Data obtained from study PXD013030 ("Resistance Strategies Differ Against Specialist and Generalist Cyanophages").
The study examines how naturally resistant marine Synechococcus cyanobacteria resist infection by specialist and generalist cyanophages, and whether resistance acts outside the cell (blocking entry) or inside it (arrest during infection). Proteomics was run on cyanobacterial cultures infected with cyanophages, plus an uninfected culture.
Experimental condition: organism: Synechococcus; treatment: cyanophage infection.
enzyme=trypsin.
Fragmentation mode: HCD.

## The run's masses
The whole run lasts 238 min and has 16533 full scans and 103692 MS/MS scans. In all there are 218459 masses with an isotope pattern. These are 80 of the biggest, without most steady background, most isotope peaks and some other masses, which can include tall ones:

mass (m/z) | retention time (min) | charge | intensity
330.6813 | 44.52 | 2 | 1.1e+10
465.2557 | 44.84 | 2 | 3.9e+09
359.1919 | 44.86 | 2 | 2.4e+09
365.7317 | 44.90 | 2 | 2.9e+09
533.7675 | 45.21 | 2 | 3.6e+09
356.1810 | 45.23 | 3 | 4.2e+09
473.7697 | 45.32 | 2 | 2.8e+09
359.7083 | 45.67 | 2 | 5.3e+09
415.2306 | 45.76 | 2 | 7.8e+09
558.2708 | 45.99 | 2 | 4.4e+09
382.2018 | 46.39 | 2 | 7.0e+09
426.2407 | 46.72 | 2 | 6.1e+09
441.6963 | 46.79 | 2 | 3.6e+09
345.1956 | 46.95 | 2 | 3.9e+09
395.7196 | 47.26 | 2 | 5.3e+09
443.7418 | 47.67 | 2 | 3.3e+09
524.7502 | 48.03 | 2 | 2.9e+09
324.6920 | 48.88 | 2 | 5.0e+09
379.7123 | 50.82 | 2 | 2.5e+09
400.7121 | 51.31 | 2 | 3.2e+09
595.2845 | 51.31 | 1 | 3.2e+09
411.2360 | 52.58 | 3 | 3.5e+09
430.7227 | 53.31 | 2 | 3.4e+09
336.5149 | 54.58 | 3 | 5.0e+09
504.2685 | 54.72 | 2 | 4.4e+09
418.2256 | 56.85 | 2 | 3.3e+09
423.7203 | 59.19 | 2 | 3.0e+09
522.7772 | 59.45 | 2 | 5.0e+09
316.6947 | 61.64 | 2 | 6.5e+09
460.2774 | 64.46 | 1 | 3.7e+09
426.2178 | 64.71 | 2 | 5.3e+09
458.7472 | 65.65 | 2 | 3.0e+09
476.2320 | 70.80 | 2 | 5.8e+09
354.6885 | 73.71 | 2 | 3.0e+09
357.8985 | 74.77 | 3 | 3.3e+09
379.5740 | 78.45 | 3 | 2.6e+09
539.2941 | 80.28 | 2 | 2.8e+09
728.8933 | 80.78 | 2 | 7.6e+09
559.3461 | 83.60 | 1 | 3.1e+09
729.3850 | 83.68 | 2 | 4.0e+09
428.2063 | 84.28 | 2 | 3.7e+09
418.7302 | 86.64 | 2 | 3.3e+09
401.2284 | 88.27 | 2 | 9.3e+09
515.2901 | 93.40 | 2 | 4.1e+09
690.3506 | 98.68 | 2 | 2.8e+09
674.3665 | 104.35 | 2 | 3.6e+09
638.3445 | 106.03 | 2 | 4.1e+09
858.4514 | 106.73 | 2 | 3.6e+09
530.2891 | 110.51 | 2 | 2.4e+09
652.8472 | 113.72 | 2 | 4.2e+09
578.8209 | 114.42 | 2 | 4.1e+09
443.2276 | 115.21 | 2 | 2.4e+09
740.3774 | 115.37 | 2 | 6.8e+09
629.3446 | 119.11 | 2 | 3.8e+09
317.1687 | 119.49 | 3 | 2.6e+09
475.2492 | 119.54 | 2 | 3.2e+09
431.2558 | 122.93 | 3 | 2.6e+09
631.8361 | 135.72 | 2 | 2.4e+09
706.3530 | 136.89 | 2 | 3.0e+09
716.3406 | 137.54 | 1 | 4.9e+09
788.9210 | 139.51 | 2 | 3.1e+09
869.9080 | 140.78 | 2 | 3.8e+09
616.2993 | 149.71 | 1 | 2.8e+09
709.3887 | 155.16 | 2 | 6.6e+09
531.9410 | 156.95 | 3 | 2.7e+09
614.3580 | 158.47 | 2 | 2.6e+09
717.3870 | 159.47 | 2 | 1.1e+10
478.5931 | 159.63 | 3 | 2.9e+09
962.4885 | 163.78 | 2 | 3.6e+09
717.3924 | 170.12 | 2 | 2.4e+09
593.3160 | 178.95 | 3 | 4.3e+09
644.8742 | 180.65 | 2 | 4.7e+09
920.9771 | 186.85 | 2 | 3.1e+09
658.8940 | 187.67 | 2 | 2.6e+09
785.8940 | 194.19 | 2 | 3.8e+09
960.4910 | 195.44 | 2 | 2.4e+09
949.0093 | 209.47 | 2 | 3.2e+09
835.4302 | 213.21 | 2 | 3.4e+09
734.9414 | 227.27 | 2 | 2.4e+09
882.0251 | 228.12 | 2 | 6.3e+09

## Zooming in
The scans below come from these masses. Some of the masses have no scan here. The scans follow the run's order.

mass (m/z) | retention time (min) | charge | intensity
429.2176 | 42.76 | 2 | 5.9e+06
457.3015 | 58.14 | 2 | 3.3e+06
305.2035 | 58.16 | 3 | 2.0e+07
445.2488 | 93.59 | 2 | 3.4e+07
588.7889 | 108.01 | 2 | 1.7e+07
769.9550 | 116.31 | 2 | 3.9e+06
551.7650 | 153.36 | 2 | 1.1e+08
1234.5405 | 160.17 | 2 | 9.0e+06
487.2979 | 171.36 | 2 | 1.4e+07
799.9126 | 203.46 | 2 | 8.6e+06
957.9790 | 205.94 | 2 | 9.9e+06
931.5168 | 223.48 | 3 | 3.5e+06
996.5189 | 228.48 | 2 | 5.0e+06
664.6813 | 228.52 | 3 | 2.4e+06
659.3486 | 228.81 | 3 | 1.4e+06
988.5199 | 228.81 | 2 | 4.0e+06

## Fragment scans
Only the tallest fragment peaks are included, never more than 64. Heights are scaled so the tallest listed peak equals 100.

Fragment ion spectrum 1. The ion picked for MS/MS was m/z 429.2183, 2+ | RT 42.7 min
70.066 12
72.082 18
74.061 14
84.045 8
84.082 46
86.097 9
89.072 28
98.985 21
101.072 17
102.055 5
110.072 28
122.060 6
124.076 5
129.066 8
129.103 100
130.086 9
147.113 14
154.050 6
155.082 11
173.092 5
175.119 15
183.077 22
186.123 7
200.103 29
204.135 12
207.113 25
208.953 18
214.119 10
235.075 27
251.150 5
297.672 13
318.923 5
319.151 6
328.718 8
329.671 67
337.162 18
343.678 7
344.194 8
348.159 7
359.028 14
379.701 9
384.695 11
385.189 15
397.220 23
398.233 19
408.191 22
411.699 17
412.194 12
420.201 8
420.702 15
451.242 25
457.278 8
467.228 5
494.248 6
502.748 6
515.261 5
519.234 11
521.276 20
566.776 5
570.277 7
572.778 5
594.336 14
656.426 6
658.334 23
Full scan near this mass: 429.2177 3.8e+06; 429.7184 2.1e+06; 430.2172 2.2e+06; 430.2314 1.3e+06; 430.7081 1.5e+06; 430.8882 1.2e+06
Leading candidate: AQHLGM(+15.99)GK - confident, 99%
Peak labels: y1 +K = 147.11; y2 +G = 204.14; y4 +GM(+15.99) = 408.19; y5 +L = 521.28; y6 +H = 658.33; y6^2+ = 329.67; b2 +AQ = 200.10; b3 +H = 337.16; y1-18 = 129.10; y1-17 = 130.09; y2-18 = 186.12; y4-64 = 344.19; y5-64 = 457.28; y6-64 = 594.34; y6-64^2+ = 297.67; y7-17^2+ = 385.19; b2-17 = 183.08; b3-18 = 319.15; parent-64^2+ = 397.22; parent-17^2+ = 420.70; Imm-Q-17 = 84.05; Imm-K-17 = 84.08; Imm-L/I = 86.10; Imm-Q = 101.07; Imm-H = 110.07

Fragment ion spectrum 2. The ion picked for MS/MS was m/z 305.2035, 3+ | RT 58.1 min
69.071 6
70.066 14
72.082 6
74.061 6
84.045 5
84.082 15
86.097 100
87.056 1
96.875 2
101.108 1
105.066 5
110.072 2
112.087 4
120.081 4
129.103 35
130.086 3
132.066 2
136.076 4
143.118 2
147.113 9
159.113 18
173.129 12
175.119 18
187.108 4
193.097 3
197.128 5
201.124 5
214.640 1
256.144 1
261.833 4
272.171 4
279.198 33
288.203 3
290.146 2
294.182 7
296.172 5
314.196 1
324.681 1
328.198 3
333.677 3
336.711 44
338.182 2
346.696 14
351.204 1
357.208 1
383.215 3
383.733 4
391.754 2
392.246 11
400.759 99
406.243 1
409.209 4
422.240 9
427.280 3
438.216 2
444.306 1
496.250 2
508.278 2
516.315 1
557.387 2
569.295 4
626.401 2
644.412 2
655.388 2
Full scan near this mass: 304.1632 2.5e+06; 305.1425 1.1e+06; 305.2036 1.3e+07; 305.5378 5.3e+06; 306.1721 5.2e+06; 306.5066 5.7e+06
Leading candidate: IKDILRR - confident, 99%
Peak labels: y1 +R = 175.12; y3 +LR = 444.31; y4 +I = 557.39; y4^2+ = 279.20; y5^2+ +D = 336.71; y6^2+ +K = 400.76; y2-17 = 314.20; y3-17 = 427.28; y5-17 = 655.39; y5-17^2+ = 328.20; y6-18^2+ = 391.75; y6-17^2+ = 392.25; Imm-K-17 = 84.08; Imm-L/I = 86.10; Imm-K = 101.11; Imm-R-17 = 112.09

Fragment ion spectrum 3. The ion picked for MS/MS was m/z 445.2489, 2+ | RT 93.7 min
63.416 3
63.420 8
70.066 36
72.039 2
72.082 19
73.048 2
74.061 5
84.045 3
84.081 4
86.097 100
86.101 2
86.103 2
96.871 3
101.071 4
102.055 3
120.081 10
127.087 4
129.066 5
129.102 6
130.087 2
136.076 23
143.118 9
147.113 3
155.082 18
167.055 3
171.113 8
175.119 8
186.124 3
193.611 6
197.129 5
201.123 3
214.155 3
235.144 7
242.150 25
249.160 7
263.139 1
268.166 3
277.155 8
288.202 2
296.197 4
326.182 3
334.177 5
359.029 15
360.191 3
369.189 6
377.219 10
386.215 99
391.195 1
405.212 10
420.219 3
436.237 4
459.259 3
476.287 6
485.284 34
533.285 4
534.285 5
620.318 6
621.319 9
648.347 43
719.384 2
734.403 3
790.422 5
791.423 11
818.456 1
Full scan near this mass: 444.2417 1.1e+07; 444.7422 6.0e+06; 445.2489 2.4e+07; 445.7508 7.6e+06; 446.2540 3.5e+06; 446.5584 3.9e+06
Leading candidate: AGLYVPGGR - confident, 99%
Peak labels: y1 +R = 175.12; y4 +PGG = 386.22; y4^2+ = 193.61; y5 +V = 485.28; y6 +Y = 648.35; y8 +GL = 818.46; b2 +AG = 129.07; b3 +L = 242.15; b4 +Y = 405.21; y4-17 = 369.19; a2 = 101.07; a3 = 214.16; a4 = 377.22; int. PG-28 = 127.09; int. GL-28 = 143.12; int. PG = 155.08; int. GL = 171.11; int. VP = 197.13; int. YV-28 = 235.14; int. LY-28 = 249.16; int. YV = 263.14; int. LY = 277.16; int. GLY = 334.18; int. YVP = 360.19; Imm-P = 70.07; Imm-V = 72.08; Imm-L/I = 86.10; Imm-Y = 136.08

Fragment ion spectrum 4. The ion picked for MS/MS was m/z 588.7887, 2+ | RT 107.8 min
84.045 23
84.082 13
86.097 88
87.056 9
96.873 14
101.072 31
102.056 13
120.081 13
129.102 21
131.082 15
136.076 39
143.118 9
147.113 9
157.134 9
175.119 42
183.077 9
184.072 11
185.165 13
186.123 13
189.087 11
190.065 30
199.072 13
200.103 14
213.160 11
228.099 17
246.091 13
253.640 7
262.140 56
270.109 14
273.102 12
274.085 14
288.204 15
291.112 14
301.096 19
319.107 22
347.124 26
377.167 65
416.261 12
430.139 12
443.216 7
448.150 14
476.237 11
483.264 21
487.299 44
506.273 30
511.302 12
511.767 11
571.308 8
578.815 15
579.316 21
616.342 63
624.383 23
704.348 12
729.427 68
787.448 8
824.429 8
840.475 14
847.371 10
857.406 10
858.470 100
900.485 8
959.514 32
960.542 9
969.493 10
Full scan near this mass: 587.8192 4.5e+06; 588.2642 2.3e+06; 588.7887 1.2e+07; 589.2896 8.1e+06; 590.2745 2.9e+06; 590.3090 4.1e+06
Leading candidate: (+57.02)-C(+57.02)TELEAQLR - probable, 90%
Peak labels: y1 +R = 175.12; y2 +L = 288.20; y3 +Q = 416.26; y4 +A = 487.30; y5 +E = 616.34; y6 +L = 729.43; y7 +E = 858.47; y8 +T = 959.51; b2 +(+57.02)-C(+57.02)T = 319.11; b3 +E = 448.15; b2-18 = 301.10; b3-18 = 430.14; a1 = 190.07; a2 = 291.11; int. AQ = 200.10; int. ELEA = 443.22; Imm-E-18 = 84.05; Imm-L/I = 86.10; Imm-Q = 101.07; Imm-E = 102.06

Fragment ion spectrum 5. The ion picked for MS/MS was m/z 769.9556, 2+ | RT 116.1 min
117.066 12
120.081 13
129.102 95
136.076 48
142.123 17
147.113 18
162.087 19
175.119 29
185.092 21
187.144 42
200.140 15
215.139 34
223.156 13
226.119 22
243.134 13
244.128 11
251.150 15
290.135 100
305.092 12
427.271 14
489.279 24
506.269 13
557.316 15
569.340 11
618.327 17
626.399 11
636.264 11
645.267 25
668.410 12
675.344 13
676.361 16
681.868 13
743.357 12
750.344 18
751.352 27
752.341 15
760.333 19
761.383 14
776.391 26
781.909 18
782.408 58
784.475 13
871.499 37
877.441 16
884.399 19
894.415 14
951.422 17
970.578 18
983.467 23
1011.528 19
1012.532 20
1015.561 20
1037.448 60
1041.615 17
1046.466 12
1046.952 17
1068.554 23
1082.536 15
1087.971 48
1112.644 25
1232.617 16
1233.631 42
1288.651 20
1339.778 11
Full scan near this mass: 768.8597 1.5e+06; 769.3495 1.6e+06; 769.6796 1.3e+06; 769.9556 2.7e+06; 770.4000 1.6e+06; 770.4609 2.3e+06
Leading candidate: AKGGIAAVSGTPVAALR - probable, 90%
Peak labels: y1 +R = 175.12; y6 = 626.40; y8 +GT = 784.48; y9 +S = 871.50; y10 +V = 970.58; y11 +A = 1041.62; y12 +A = 1112.64; y15 +GGI = 1339.78; b2 +AK = 200.14; b5 +GGI = 427.27; b7 +AA = 569.34; b8 +V = 668.41

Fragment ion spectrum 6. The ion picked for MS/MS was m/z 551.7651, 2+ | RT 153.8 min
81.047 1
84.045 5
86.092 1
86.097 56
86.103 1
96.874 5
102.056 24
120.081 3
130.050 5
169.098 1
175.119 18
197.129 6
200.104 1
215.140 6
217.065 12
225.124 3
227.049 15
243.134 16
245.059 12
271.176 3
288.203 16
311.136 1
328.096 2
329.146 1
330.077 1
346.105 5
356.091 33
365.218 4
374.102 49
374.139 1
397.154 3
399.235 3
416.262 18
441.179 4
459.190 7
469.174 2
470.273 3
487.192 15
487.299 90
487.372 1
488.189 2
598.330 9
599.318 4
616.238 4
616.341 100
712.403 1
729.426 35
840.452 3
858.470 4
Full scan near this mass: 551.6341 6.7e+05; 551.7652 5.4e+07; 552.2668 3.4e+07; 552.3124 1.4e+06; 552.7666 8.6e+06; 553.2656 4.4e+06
Compared with scan 4, this peptide measures about 74.05 Da lighter. Shared peaks include scan 4's y1, y2, y3, y4, y5, y6 and y7. Moved by the same mass: scan 4's b2 to 245.06, b3 to 374.10.
Leading candidate: C(+39.99)TELEAQLR - likely, 75%
Peak labels: y1 +R = 175.12; y2 +L = 288.20; y3 +Q = 416.26; y4 +A = 487.30; y5 +E = 616.34; y6 +L = 729.43; y6^2+ = 365.22; y7 +E = 858.47; b2 +C(+39.99)T = 245.06; b3 +E = 374.10; y2-17 = 271.18; y3-17 = 399.24; y4-17 = 470.27; y5-18 = 598.33; y5-17 = 599.32; y6-17 = 712.40; y7-18 = 840.45; b2-18 = 227.05; b3-18 = 356.09; b4-18 = 469.17; a2 = 217.07; a3 = 346.11; int. AQ = 200.10; int. EL-28 = 215.14; int. EL-18 = 225.12; int. EL = 243.13; int. EAQ-18 = 311.14; int. EAQ = 329.15; Imm-E-18 = 84.05; Imm-L/I = 86.10; Imm-E = 102.06

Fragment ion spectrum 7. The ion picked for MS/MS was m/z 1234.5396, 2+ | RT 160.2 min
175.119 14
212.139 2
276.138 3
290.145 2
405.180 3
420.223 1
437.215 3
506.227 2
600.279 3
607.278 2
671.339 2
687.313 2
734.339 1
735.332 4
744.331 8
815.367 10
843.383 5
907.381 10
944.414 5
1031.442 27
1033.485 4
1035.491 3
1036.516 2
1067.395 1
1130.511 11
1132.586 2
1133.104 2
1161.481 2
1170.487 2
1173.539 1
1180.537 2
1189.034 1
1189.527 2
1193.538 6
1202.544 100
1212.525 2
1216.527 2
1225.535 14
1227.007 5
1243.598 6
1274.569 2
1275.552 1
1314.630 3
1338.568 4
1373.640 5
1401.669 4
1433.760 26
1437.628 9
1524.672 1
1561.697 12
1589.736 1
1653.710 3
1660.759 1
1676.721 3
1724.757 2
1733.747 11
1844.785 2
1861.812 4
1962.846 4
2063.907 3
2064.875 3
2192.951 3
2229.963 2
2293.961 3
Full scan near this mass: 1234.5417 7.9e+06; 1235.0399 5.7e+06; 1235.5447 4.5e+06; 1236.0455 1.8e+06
Leading candidate: KM(+15.99)ETTQGDC(+57.02)SALVSEAGSYFDR - confident, 99%
Peak labels: y1 +R = 175.12; y2 +D = 290.15; y3 +F = 437.22; y4 +Y = 600.28; y5 +S = 687.31; y6 +G = 744.33; y7 +A = 815.37; y8 +E = 944.41; y9 +S = 1031.44; y10 +V = 1130.51; y11 +L = 1243.60; y12 +A = 1314.63; y13 +S = 1401.67; y14 +C(+57.02) = 1561.70; y15 +D = 1676.72; y16 +G = 1733.75; y17 +Q = 1861.81; y18 +T = 1962.85; y19 +T = 2063.91; y20 +E = 2192.95; y21^2+ +M(+15.99) = 1170.49; b2 +KM(+15.99) = 276.14; b3 +E = 405.18; b4 +T = 506.23; b5 +T = 607.28; b6 +Q = 735.33; b8 +GD = 907.38; b12 = 1338.57; b13 +V = 1437.63; b14 +S = 1524.67; b15 +E = 1653.71; b16 +A = 1724.76; b21 = 2293.96; y17-17 = 1844.79; y21-18^2+ = 1161.48; b2-64 = 212.14; b6-64 = 671.34; b8-64 = 843.38; b12-64 = 1274.57; b13-64 = 1373.64; b16-64 = 1660.76; b21-64 = 2229.96; parent-64^2+ = 1202.54; parent-18^2+ = 1225.54

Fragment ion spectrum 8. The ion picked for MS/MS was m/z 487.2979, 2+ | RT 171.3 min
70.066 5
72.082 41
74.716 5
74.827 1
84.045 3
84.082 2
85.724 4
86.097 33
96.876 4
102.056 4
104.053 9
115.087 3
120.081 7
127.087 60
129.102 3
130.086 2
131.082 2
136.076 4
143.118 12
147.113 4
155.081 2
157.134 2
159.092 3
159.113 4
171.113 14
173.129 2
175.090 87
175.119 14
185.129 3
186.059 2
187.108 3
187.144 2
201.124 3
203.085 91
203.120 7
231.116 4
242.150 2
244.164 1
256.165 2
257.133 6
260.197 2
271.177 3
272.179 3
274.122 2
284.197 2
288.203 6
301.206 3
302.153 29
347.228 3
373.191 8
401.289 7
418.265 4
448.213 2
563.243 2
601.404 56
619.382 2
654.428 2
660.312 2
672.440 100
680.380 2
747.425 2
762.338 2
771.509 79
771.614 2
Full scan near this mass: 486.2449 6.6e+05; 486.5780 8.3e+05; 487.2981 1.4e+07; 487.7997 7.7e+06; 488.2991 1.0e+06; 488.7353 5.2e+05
Leading candidate: AMVALSLLR - confident, 99%
Peak labels: y1 +R = 175.12; y2 +L = 288.20; y3 +L = 401.29; y5 +LS = 601.40; y5^2+ = 301.21; y6 +A = 672.44; y7 +V = 771.51; b2 +AM = 203.09; b3 +V = 302.15; b4 +A = 373.19; y2-17 = 271.18; y6-18 = 654.43; a2 = 175.09; int. VA-28 = 143.12; int. AL-28 = 157.13; int. VA = 171.11; int. LS-28 = 173.13; int. AL = 185.13; int. LS = 201.12; int. MV-28 = 203.12; int. MV = 231.12; int. VAL = 284.20; Imm-V = 72.08; Imm-L/I = 86.10; Imm-M = 104.05

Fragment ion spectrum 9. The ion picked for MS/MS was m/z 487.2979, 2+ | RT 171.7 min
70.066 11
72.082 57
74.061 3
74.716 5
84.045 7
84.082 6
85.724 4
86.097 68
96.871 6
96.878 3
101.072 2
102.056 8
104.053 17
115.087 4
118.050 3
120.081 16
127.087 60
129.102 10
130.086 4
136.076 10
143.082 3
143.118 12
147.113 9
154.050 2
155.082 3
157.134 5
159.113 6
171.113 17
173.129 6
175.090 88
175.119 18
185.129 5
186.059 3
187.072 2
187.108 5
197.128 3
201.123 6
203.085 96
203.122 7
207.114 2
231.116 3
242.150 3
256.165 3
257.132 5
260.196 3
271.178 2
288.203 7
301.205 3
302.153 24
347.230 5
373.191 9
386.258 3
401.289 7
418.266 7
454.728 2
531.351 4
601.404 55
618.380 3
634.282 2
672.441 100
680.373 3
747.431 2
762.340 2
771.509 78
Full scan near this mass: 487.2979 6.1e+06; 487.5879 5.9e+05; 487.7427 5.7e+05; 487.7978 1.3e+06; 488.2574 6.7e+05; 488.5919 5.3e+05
The same precursor as scan 8 and at about the same time. The peaks in common include that scan's b4, y1, y2, y3, y5, y5^2+, y6 and y7.
Leading candidate: AMVALSLLR - confident, 99%
Peak labels: y1 +R = 175.12; y2 +L = 288.20; y3 +L = 401.29; y5 +LS = 601.40; y5^2+ = 301.21; y6 +A = 672.44; y7 +V = 771.51; y7^2+ = 386.26; b2 +AM = 203.09; b3 +V = 302.15; b4 +A = 373.19; y2-17 = 271.18; a2 = 175.09; int. VA-28 = 143.12; int. AL-28 = 157.13; int. VA = 171.11; int. LS-28 = 173.13; int. AL = 185.13; int. LS = 201.12; int. MV-28 = 203.12; int. MV = 231.12; Imm-V = 72.08; Imm-L/I = 86.10; Imm-M = 104.05

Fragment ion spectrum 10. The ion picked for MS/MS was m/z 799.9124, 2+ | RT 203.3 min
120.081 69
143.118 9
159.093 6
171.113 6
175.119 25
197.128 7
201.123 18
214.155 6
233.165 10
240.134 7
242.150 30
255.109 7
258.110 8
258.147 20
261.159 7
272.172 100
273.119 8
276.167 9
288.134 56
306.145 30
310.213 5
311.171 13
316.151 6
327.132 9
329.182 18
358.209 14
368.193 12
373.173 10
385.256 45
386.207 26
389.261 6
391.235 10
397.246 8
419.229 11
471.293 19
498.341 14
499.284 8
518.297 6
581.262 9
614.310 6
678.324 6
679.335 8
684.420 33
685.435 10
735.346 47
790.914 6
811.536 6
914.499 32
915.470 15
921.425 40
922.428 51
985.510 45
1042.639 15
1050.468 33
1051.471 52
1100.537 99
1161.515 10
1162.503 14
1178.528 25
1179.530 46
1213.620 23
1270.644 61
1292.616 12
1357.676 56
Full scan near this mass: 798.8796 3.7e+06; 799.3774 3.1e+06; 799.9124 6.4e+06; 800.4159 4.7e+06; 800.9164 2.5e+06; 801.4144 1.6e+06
Leading candidate: AGISGLDADDWLLPR - confident, 99%
Peak labels: y1 +R = 175.12; y2 +P = 272.17; y3 +L = 385.26; y4 +L = 498.34; y5 +W = 684.42; y8 +ADD = 985.51; y9 +D = 1100.54; y10 +L = 1213.62; y11 +G = 1270.64; y12 +S = 1357.68; y12^2+ = 679.34; b3 +AGI = 242.15; b4 +S = 329.18; b5 +G = 386.21; b6 +L = 499.28; b7 +D = 614.31; b4-18 = 311.17; b5-18 = 368.19; a3 = 214.16; a5 = 358.21; a6 = 471.29; parent-18^2+ = 790.91; int. GI-28 = 143.12; int. GI = 171.11; int. IS = 201.12; int. GIS-18 = 240.13; int. GIS = 258.15; int. SGLD = 373.17; Imm-W = 159.09
Likely interfering peptide: ASFLQEWGC(+57.02)ELTR (2+, m/z 798.88): y2 = 276.17; b3 = 306.15; b4 = 419.23; y4 = 518.30; y5 = 678.32; y6 = 735.35; y7 = 921.43; y8 = 1050.47; y9 = 1178.53

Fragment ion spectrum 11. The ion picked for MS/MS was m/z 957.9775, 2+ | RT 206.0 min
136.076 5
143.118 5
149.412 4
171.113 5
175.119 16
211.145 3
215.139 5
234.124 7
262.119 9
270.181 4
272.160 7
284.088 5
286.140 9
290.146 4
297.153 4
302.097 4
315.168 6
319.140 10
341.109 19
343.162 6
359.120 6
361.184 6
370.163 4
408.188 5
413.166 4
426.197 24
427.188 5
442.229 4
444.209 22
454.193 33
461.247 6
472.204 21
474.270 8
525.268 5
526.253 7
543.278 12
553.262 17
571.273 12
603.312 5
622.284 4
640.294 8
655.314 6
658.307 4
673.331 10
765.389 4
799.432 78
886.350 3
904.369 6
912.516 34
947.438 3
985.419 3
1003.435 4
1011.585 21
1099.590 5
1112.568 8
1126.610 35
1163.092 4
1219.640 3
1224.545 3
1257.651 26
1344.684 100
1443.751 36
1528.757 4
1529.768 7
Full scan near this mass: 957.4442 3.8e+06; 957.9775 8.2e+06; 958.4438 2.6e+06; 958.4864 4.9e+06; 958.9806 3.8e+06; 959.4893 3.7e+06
Leading candidate: EGDGLVSMDVLPVELADR - confident, 99%
Peak labels: y1 +R = 175.12; y2 +D = 290.15; y3 +A = 361.18; y4 +L = 474.27; y5 +E = 603.31; y7 +PV = 799.43; y8 +L = 912.52; y9 +V = 1011.59; y10 +D = 1126.61; y11 +M = 1257.65; y12 +S = 1344.68; y13 +V = 1443.75; b3 +EGD = 302.10; b4 +G = 359.12; b5 +L = 472.20; b6 +V = 571.27; b7 +S = 658.31; b9 +MD = 904.37; b10 +V = 1003.44; b3-18 = 284.09; b4-18 = 341.11; b5-18 = 454.19; b6-18 = 553.26; b7-18 = 640.29; a5 = 444.21; a6 = 543.28; int. GL-28 = 143.12; int. GL = 171.11; int. LP = 211.15; int. GLV = 270.18; int. DGL = 286.14; int. GDGL = 343.16

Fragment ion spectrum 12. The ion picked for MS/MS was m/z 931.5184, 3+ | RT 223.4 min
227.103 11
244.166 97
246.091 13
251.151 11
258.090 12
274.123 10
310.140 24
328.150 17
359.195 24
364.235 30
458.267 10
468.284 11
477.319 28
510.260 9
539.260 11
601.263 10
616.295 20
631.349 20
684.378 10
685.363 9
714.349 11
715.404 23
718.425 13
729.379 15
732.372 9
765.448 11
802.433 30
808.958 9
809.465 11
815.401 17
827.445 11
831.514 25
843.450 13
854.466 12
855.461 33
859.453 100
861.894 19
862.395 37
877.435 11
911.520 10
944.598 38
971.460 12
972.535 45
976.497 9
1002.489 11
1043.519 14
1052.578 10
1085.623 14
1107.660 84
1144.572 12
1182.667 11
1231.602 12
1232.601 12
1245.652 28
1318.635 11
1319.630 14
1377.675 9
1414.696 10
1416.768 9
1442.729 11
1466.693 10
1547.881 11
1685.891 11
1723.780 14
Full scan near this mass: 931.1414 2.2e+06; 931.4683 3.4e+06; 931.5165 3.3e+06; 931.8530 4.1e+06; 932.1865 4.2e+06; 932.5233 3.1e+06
Leading candidate: LHLIPSGILYPETIC(+57.02)LIGSGTVVDPK - confident, 99%
Peak labels: y2 +PK = 244.17; y3 +D = 359.20; y4 +V = 458.27; y7 +GTV = 715.40; y8 +S = 802.43; y9 +G = 859.45; y10 +I = 972.54; y11 +L = 1085.62; y12 +C(+57.02) = 1245.65; y16 = 1685.89; y16^2+ = 843.45; b2 +LH = 251.15; b3 +L = 364.24; b4 +I = 477.32; b7 +PSG = 718.43; b8 +I = 831.51; b9 +L = 944.60; b10 +Y = 1107.66; b14 = 1547.88; b15^2+ +C(+57.02) = 854.47; b14-18^2+ = 765.45; int. PE = 227.10; int. IC(+57.02) = 274.12; int. PET-18 = 310.14; int. PET = 328.15; int. PSGIL = 468.28; int. PETIC(+57.02) = 601.26; int. PSGILY = 631.35; int. PETIC(+57.02)L = 714.35

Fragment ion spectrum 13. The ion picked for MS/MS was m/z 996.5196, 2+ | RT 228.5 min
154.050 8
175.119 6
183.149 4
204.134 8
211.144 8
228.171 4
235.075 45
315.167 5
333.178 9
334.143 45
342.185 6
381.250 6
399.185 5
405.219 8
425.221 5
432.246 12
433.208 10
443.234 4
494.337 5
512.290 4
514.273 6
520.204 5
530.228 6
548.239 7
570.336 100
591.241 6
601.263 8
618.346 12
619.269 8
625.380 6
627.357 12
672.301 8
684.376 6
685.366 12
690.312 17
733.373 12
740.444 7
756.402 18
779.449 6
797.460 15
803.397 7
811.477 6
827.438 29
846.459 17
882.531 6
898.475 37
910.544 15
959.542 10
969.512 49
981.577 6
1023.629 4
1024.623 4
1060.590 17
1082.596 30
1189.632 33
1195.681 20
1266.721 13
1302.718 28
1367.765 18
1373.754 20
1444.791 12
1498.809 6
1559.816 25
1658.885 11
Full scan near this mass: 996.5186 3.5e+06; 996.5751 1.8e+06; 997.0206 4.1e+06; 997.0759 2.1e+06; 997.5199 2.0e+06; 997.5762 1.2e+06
Leading candidate: SM(+15.99)VVDAAIETIIDSVVEGK - confident, 99%
Peak labels: y2 +GK = 204.13; y3 +E = 333.18; y4 +V = 432.25; y6 +SV = 618.35; y7 +D = 733.37; y8 +I = 846.46; y9 +I = 959.54; y10 +T = 1060.59; y11 +E = 1189.63; y12 +I = 1302.72; y13 +A = 1373.75; y14 +A = 1444.79; y15 +D = 1559.82; y16 +V = 1658.89; b2 +SM(+15.99) = 235.08; b3 +V = 334.14; b4 +V = 433.21; b5 +D = 548.24; b7 +AA = 690.31; b8 +I = 803.40; y3-18 = 315.17; b5-18 = 530.23; b6-18 = 601.26; b7-18 = 672.30; a4 = 405.22

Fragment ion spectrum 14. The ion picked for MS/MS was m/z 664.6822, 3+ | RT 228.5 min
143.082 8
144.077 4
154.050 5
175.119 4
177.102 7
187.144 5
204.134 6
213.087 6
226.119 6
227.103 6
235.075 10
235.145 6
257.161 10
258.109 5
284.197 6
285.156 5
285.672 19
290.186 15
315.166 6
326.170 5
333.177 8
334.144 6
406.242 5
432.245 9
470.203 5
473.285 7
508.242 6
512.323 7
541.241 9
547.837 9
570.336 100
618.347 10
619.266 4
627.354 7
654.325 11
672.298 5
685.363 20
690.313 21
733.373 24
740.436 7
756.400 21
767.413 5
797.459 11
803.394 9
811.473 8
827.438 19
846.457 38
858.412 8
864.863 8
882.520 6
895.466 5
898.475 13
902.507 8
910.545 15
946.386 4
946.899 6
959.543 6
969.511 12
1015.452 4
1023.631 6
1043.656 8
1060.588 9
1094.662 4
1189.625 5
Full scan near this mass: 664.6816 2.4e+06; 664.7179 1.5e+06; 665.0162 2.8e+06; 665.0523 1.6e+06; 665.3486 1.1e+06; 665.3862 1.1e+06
Same neutral mass as scan 13, at another charge and at about the same time. Recurring here: scan 13's y3, y4, y6, y7, y8, y9, y10 and y11.
Leading candidate: SM(+15.99)VVDAAIETIIDSVVEGK - confident, 99%
Peak labels: y2 +GK = 204.13; y3 +E = 333.18; y4 +V = 432.25; y6 +SV = 618.35; y7 +D = 733.37; y8 +I = 846.46; y9 +I = 959.54; y10 +T = 1060.59; y11 +E = 1189.63; b2 +SM(+15.99) = 235.08; b3 +V = 334.14; b7 = 690.31; b8 +I = 803.39; y3-18 = 315.17; b7-18 = 672.30; int. DAA = 258.11

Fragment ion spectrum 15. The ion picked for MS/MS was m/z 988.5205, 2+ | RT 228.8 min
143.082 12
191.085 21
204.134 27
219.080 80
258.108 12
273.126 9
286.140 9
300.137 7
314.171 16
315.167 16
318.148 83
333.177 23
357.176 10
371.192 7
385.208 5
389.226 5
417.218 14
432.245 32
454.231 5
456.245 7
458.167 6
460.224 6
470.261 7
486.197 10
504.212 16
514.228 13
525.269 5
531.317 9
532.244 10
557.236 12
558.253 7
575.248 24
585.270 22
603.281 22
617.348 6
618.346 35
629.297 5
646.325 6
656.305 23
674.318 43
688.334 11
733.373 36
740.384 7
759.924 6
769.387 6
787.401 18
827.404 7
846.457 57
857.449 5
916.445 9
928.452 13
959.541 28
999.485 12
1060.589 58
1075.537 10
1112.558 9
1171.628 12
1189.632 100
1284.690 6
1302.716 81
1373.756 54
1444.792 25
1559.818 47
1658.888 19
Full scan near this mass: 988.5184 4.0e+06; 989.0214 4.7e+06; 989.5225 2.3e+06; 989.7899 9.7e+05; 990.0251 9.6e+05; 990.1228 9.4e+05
Compared with scan 13, the neutral mass is about 16.00 Da lighter. Shared peaks include scan 13's y9, y10, y11, y12, y13, y14, y15 and y16. Shifted by that mass: scan 13's b2 to 219.08, b3 to 318.15, b4 to 417.22, b5 to 532.24, b7 to 674.32.
Leading candidate: SMVVDAAIETIIDSVVEGK - confident, 99%
Peak labels: y2 +GK = 204.13; y3 +E = 333.18; y4 +V = 432.25; y5 +V = 531.32; y6 +S = 618.35; y7 +D = 733.37; y8 +I = 846.46; y9 +I = 959.54; y10 +T = 1060.59; y11 +E = 1189.63; y12 +I = 1302.72; y13 +A = 1373.76; y14 +A = 1444.79; y15 +D = 1559.82; y16 +V = 1658.89; b2 +SM = 219.08; b3 +V = 318.15; b4 +V = 417.22; b5 +D = 532.24; b6 +A = 603.28; b7 +A = 674.32; b8 +I = 787.40; b9 +E = 916.45; y3-18 = 315.17; y11-18 = 1171.63; b3-18 = 300.14; b5-18 = 514.23; b6-18 = 585.27; b7-18 = 656.31; b8-18 = 769.39; b10-18 = 999.49; b11-18 = 1112.56; a2 = 191.09; a7 = 646.33; int. AA = 143.08; int. DAA = 258.11; int. VDA = 286.14; int. VVD = 314.17; int. VDAA = 357.18; int. DAAI = 371.19; int. VVDA = 385.21

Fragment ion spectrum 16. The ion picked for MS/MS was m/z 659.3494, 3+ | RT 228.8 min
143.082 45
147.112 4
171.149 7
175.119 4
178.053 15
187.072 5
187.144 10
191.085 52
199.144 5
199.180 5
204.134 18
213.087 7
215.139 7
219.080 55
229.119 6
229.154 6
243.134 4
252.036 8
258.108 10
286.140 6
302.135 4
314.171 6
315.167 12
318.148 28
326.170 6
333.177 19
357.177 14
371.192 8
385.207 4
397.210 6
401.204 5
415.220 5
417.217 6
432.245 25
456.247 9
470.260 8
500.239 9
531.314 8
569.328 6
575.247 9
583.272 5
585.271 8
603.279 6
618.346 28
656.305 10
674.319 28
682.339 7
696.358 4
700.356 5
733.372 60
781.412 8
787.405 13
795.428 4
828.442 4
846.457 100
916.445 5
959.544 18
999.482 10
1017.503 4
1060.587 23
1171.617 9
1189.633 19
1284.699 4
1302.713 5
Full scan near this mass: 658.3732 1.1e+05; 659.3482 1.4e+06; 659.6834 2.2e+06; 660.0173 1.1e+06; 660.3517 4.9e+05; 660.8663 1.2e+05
The same neutral mass as scan 15, at another charge and at about the same time. The peaks in common include that scan's y5, y6, y7, y8, y9, y10, y11 and y12.
Leading candidate: SMVVDAAIETIIDSVVEGK - confident, 99%
Peak labels: y1 +K = 147.11; y2 +G = 204.13; y3 +E = 333.18; y4 +V = 432.25; y5 +V = 531.31; y6 +S = 618.35; y7 +D = 733.37; y8 +I = 846.46; y9 +I = 959.54; y10 +T = 1060.59; y11 +E = 1189.63; y12 +I = 1302.71; b2 +SM = 219.08; b3 +V = 318.15; b4 +V = 417.22; b6 +DA = 603.28; b7 +A = 674.32; b8 +I = 787.41; b9 +E = 916.45; y3-18 = 315.17; y4-17 = 415.22; y8-18 = 828.44; y11-18 = 1171.62; y12-18 = 1284.70; b6-18 = 585.27; b7-18 = 656.31; b10-18 = 999.48; a2 = 191.09; int. AA = 143.08; int. VV-28 = 171.15; int. DA = 187.07; int. TI-28 = 187.14; int. VV = 199.14; int. TI = 215.14; int. ID = 229.12; int. IE = 243.13; int. DAA = 258.11; int. VDA = 286.14; int. DSV = 302.14; int. VVD = 314.17; int. VDAA = 357.18; int. DAAI = 371.19; int. VVDA = 385.21; int. DSVV = 401.20

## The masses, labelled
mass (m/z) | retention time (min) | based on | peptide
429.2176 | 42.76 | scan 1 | AQHLGM(+15.99)GK
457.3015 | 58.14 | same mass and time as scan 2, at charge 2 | IKDILRR
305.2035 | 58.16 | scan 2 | IKDILRR
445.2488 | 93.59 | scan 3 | AGLYVPGGR
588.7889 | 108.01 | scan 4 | (+57.02)-C(+57.02)TELEAQLR
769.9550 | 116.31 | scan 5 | AKGGIAAVSGTPVAALR
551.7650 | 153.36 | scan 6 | C(+39.99)TELEAQLR (uncertain)
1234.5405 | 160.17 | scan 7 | KM(+15.99)ETTQGDC(+57.02)SALVSEAGSYFDR
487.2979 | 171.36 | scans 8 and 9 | AMVALSLLR
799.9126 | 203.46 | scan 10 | AGISGLDADDWLLPR
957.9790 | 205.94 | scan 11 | EGDGLVSMDVLPVELADR
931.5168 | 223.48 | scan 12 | LHLIPSGILYPETIC(+57.02)LIGSGTVVDPK
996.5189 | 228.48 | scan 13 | SM(+15.99)VVDAAIETIIDSVVEGK
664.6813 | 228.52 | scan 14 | SM(+15.99)VVDAAIETIIDSVVEGK
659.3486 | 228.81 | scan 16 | SMVVDAAIETIIDSVVEGK
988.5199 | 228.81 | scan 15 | SMVVDAAIETIIDSVVEGK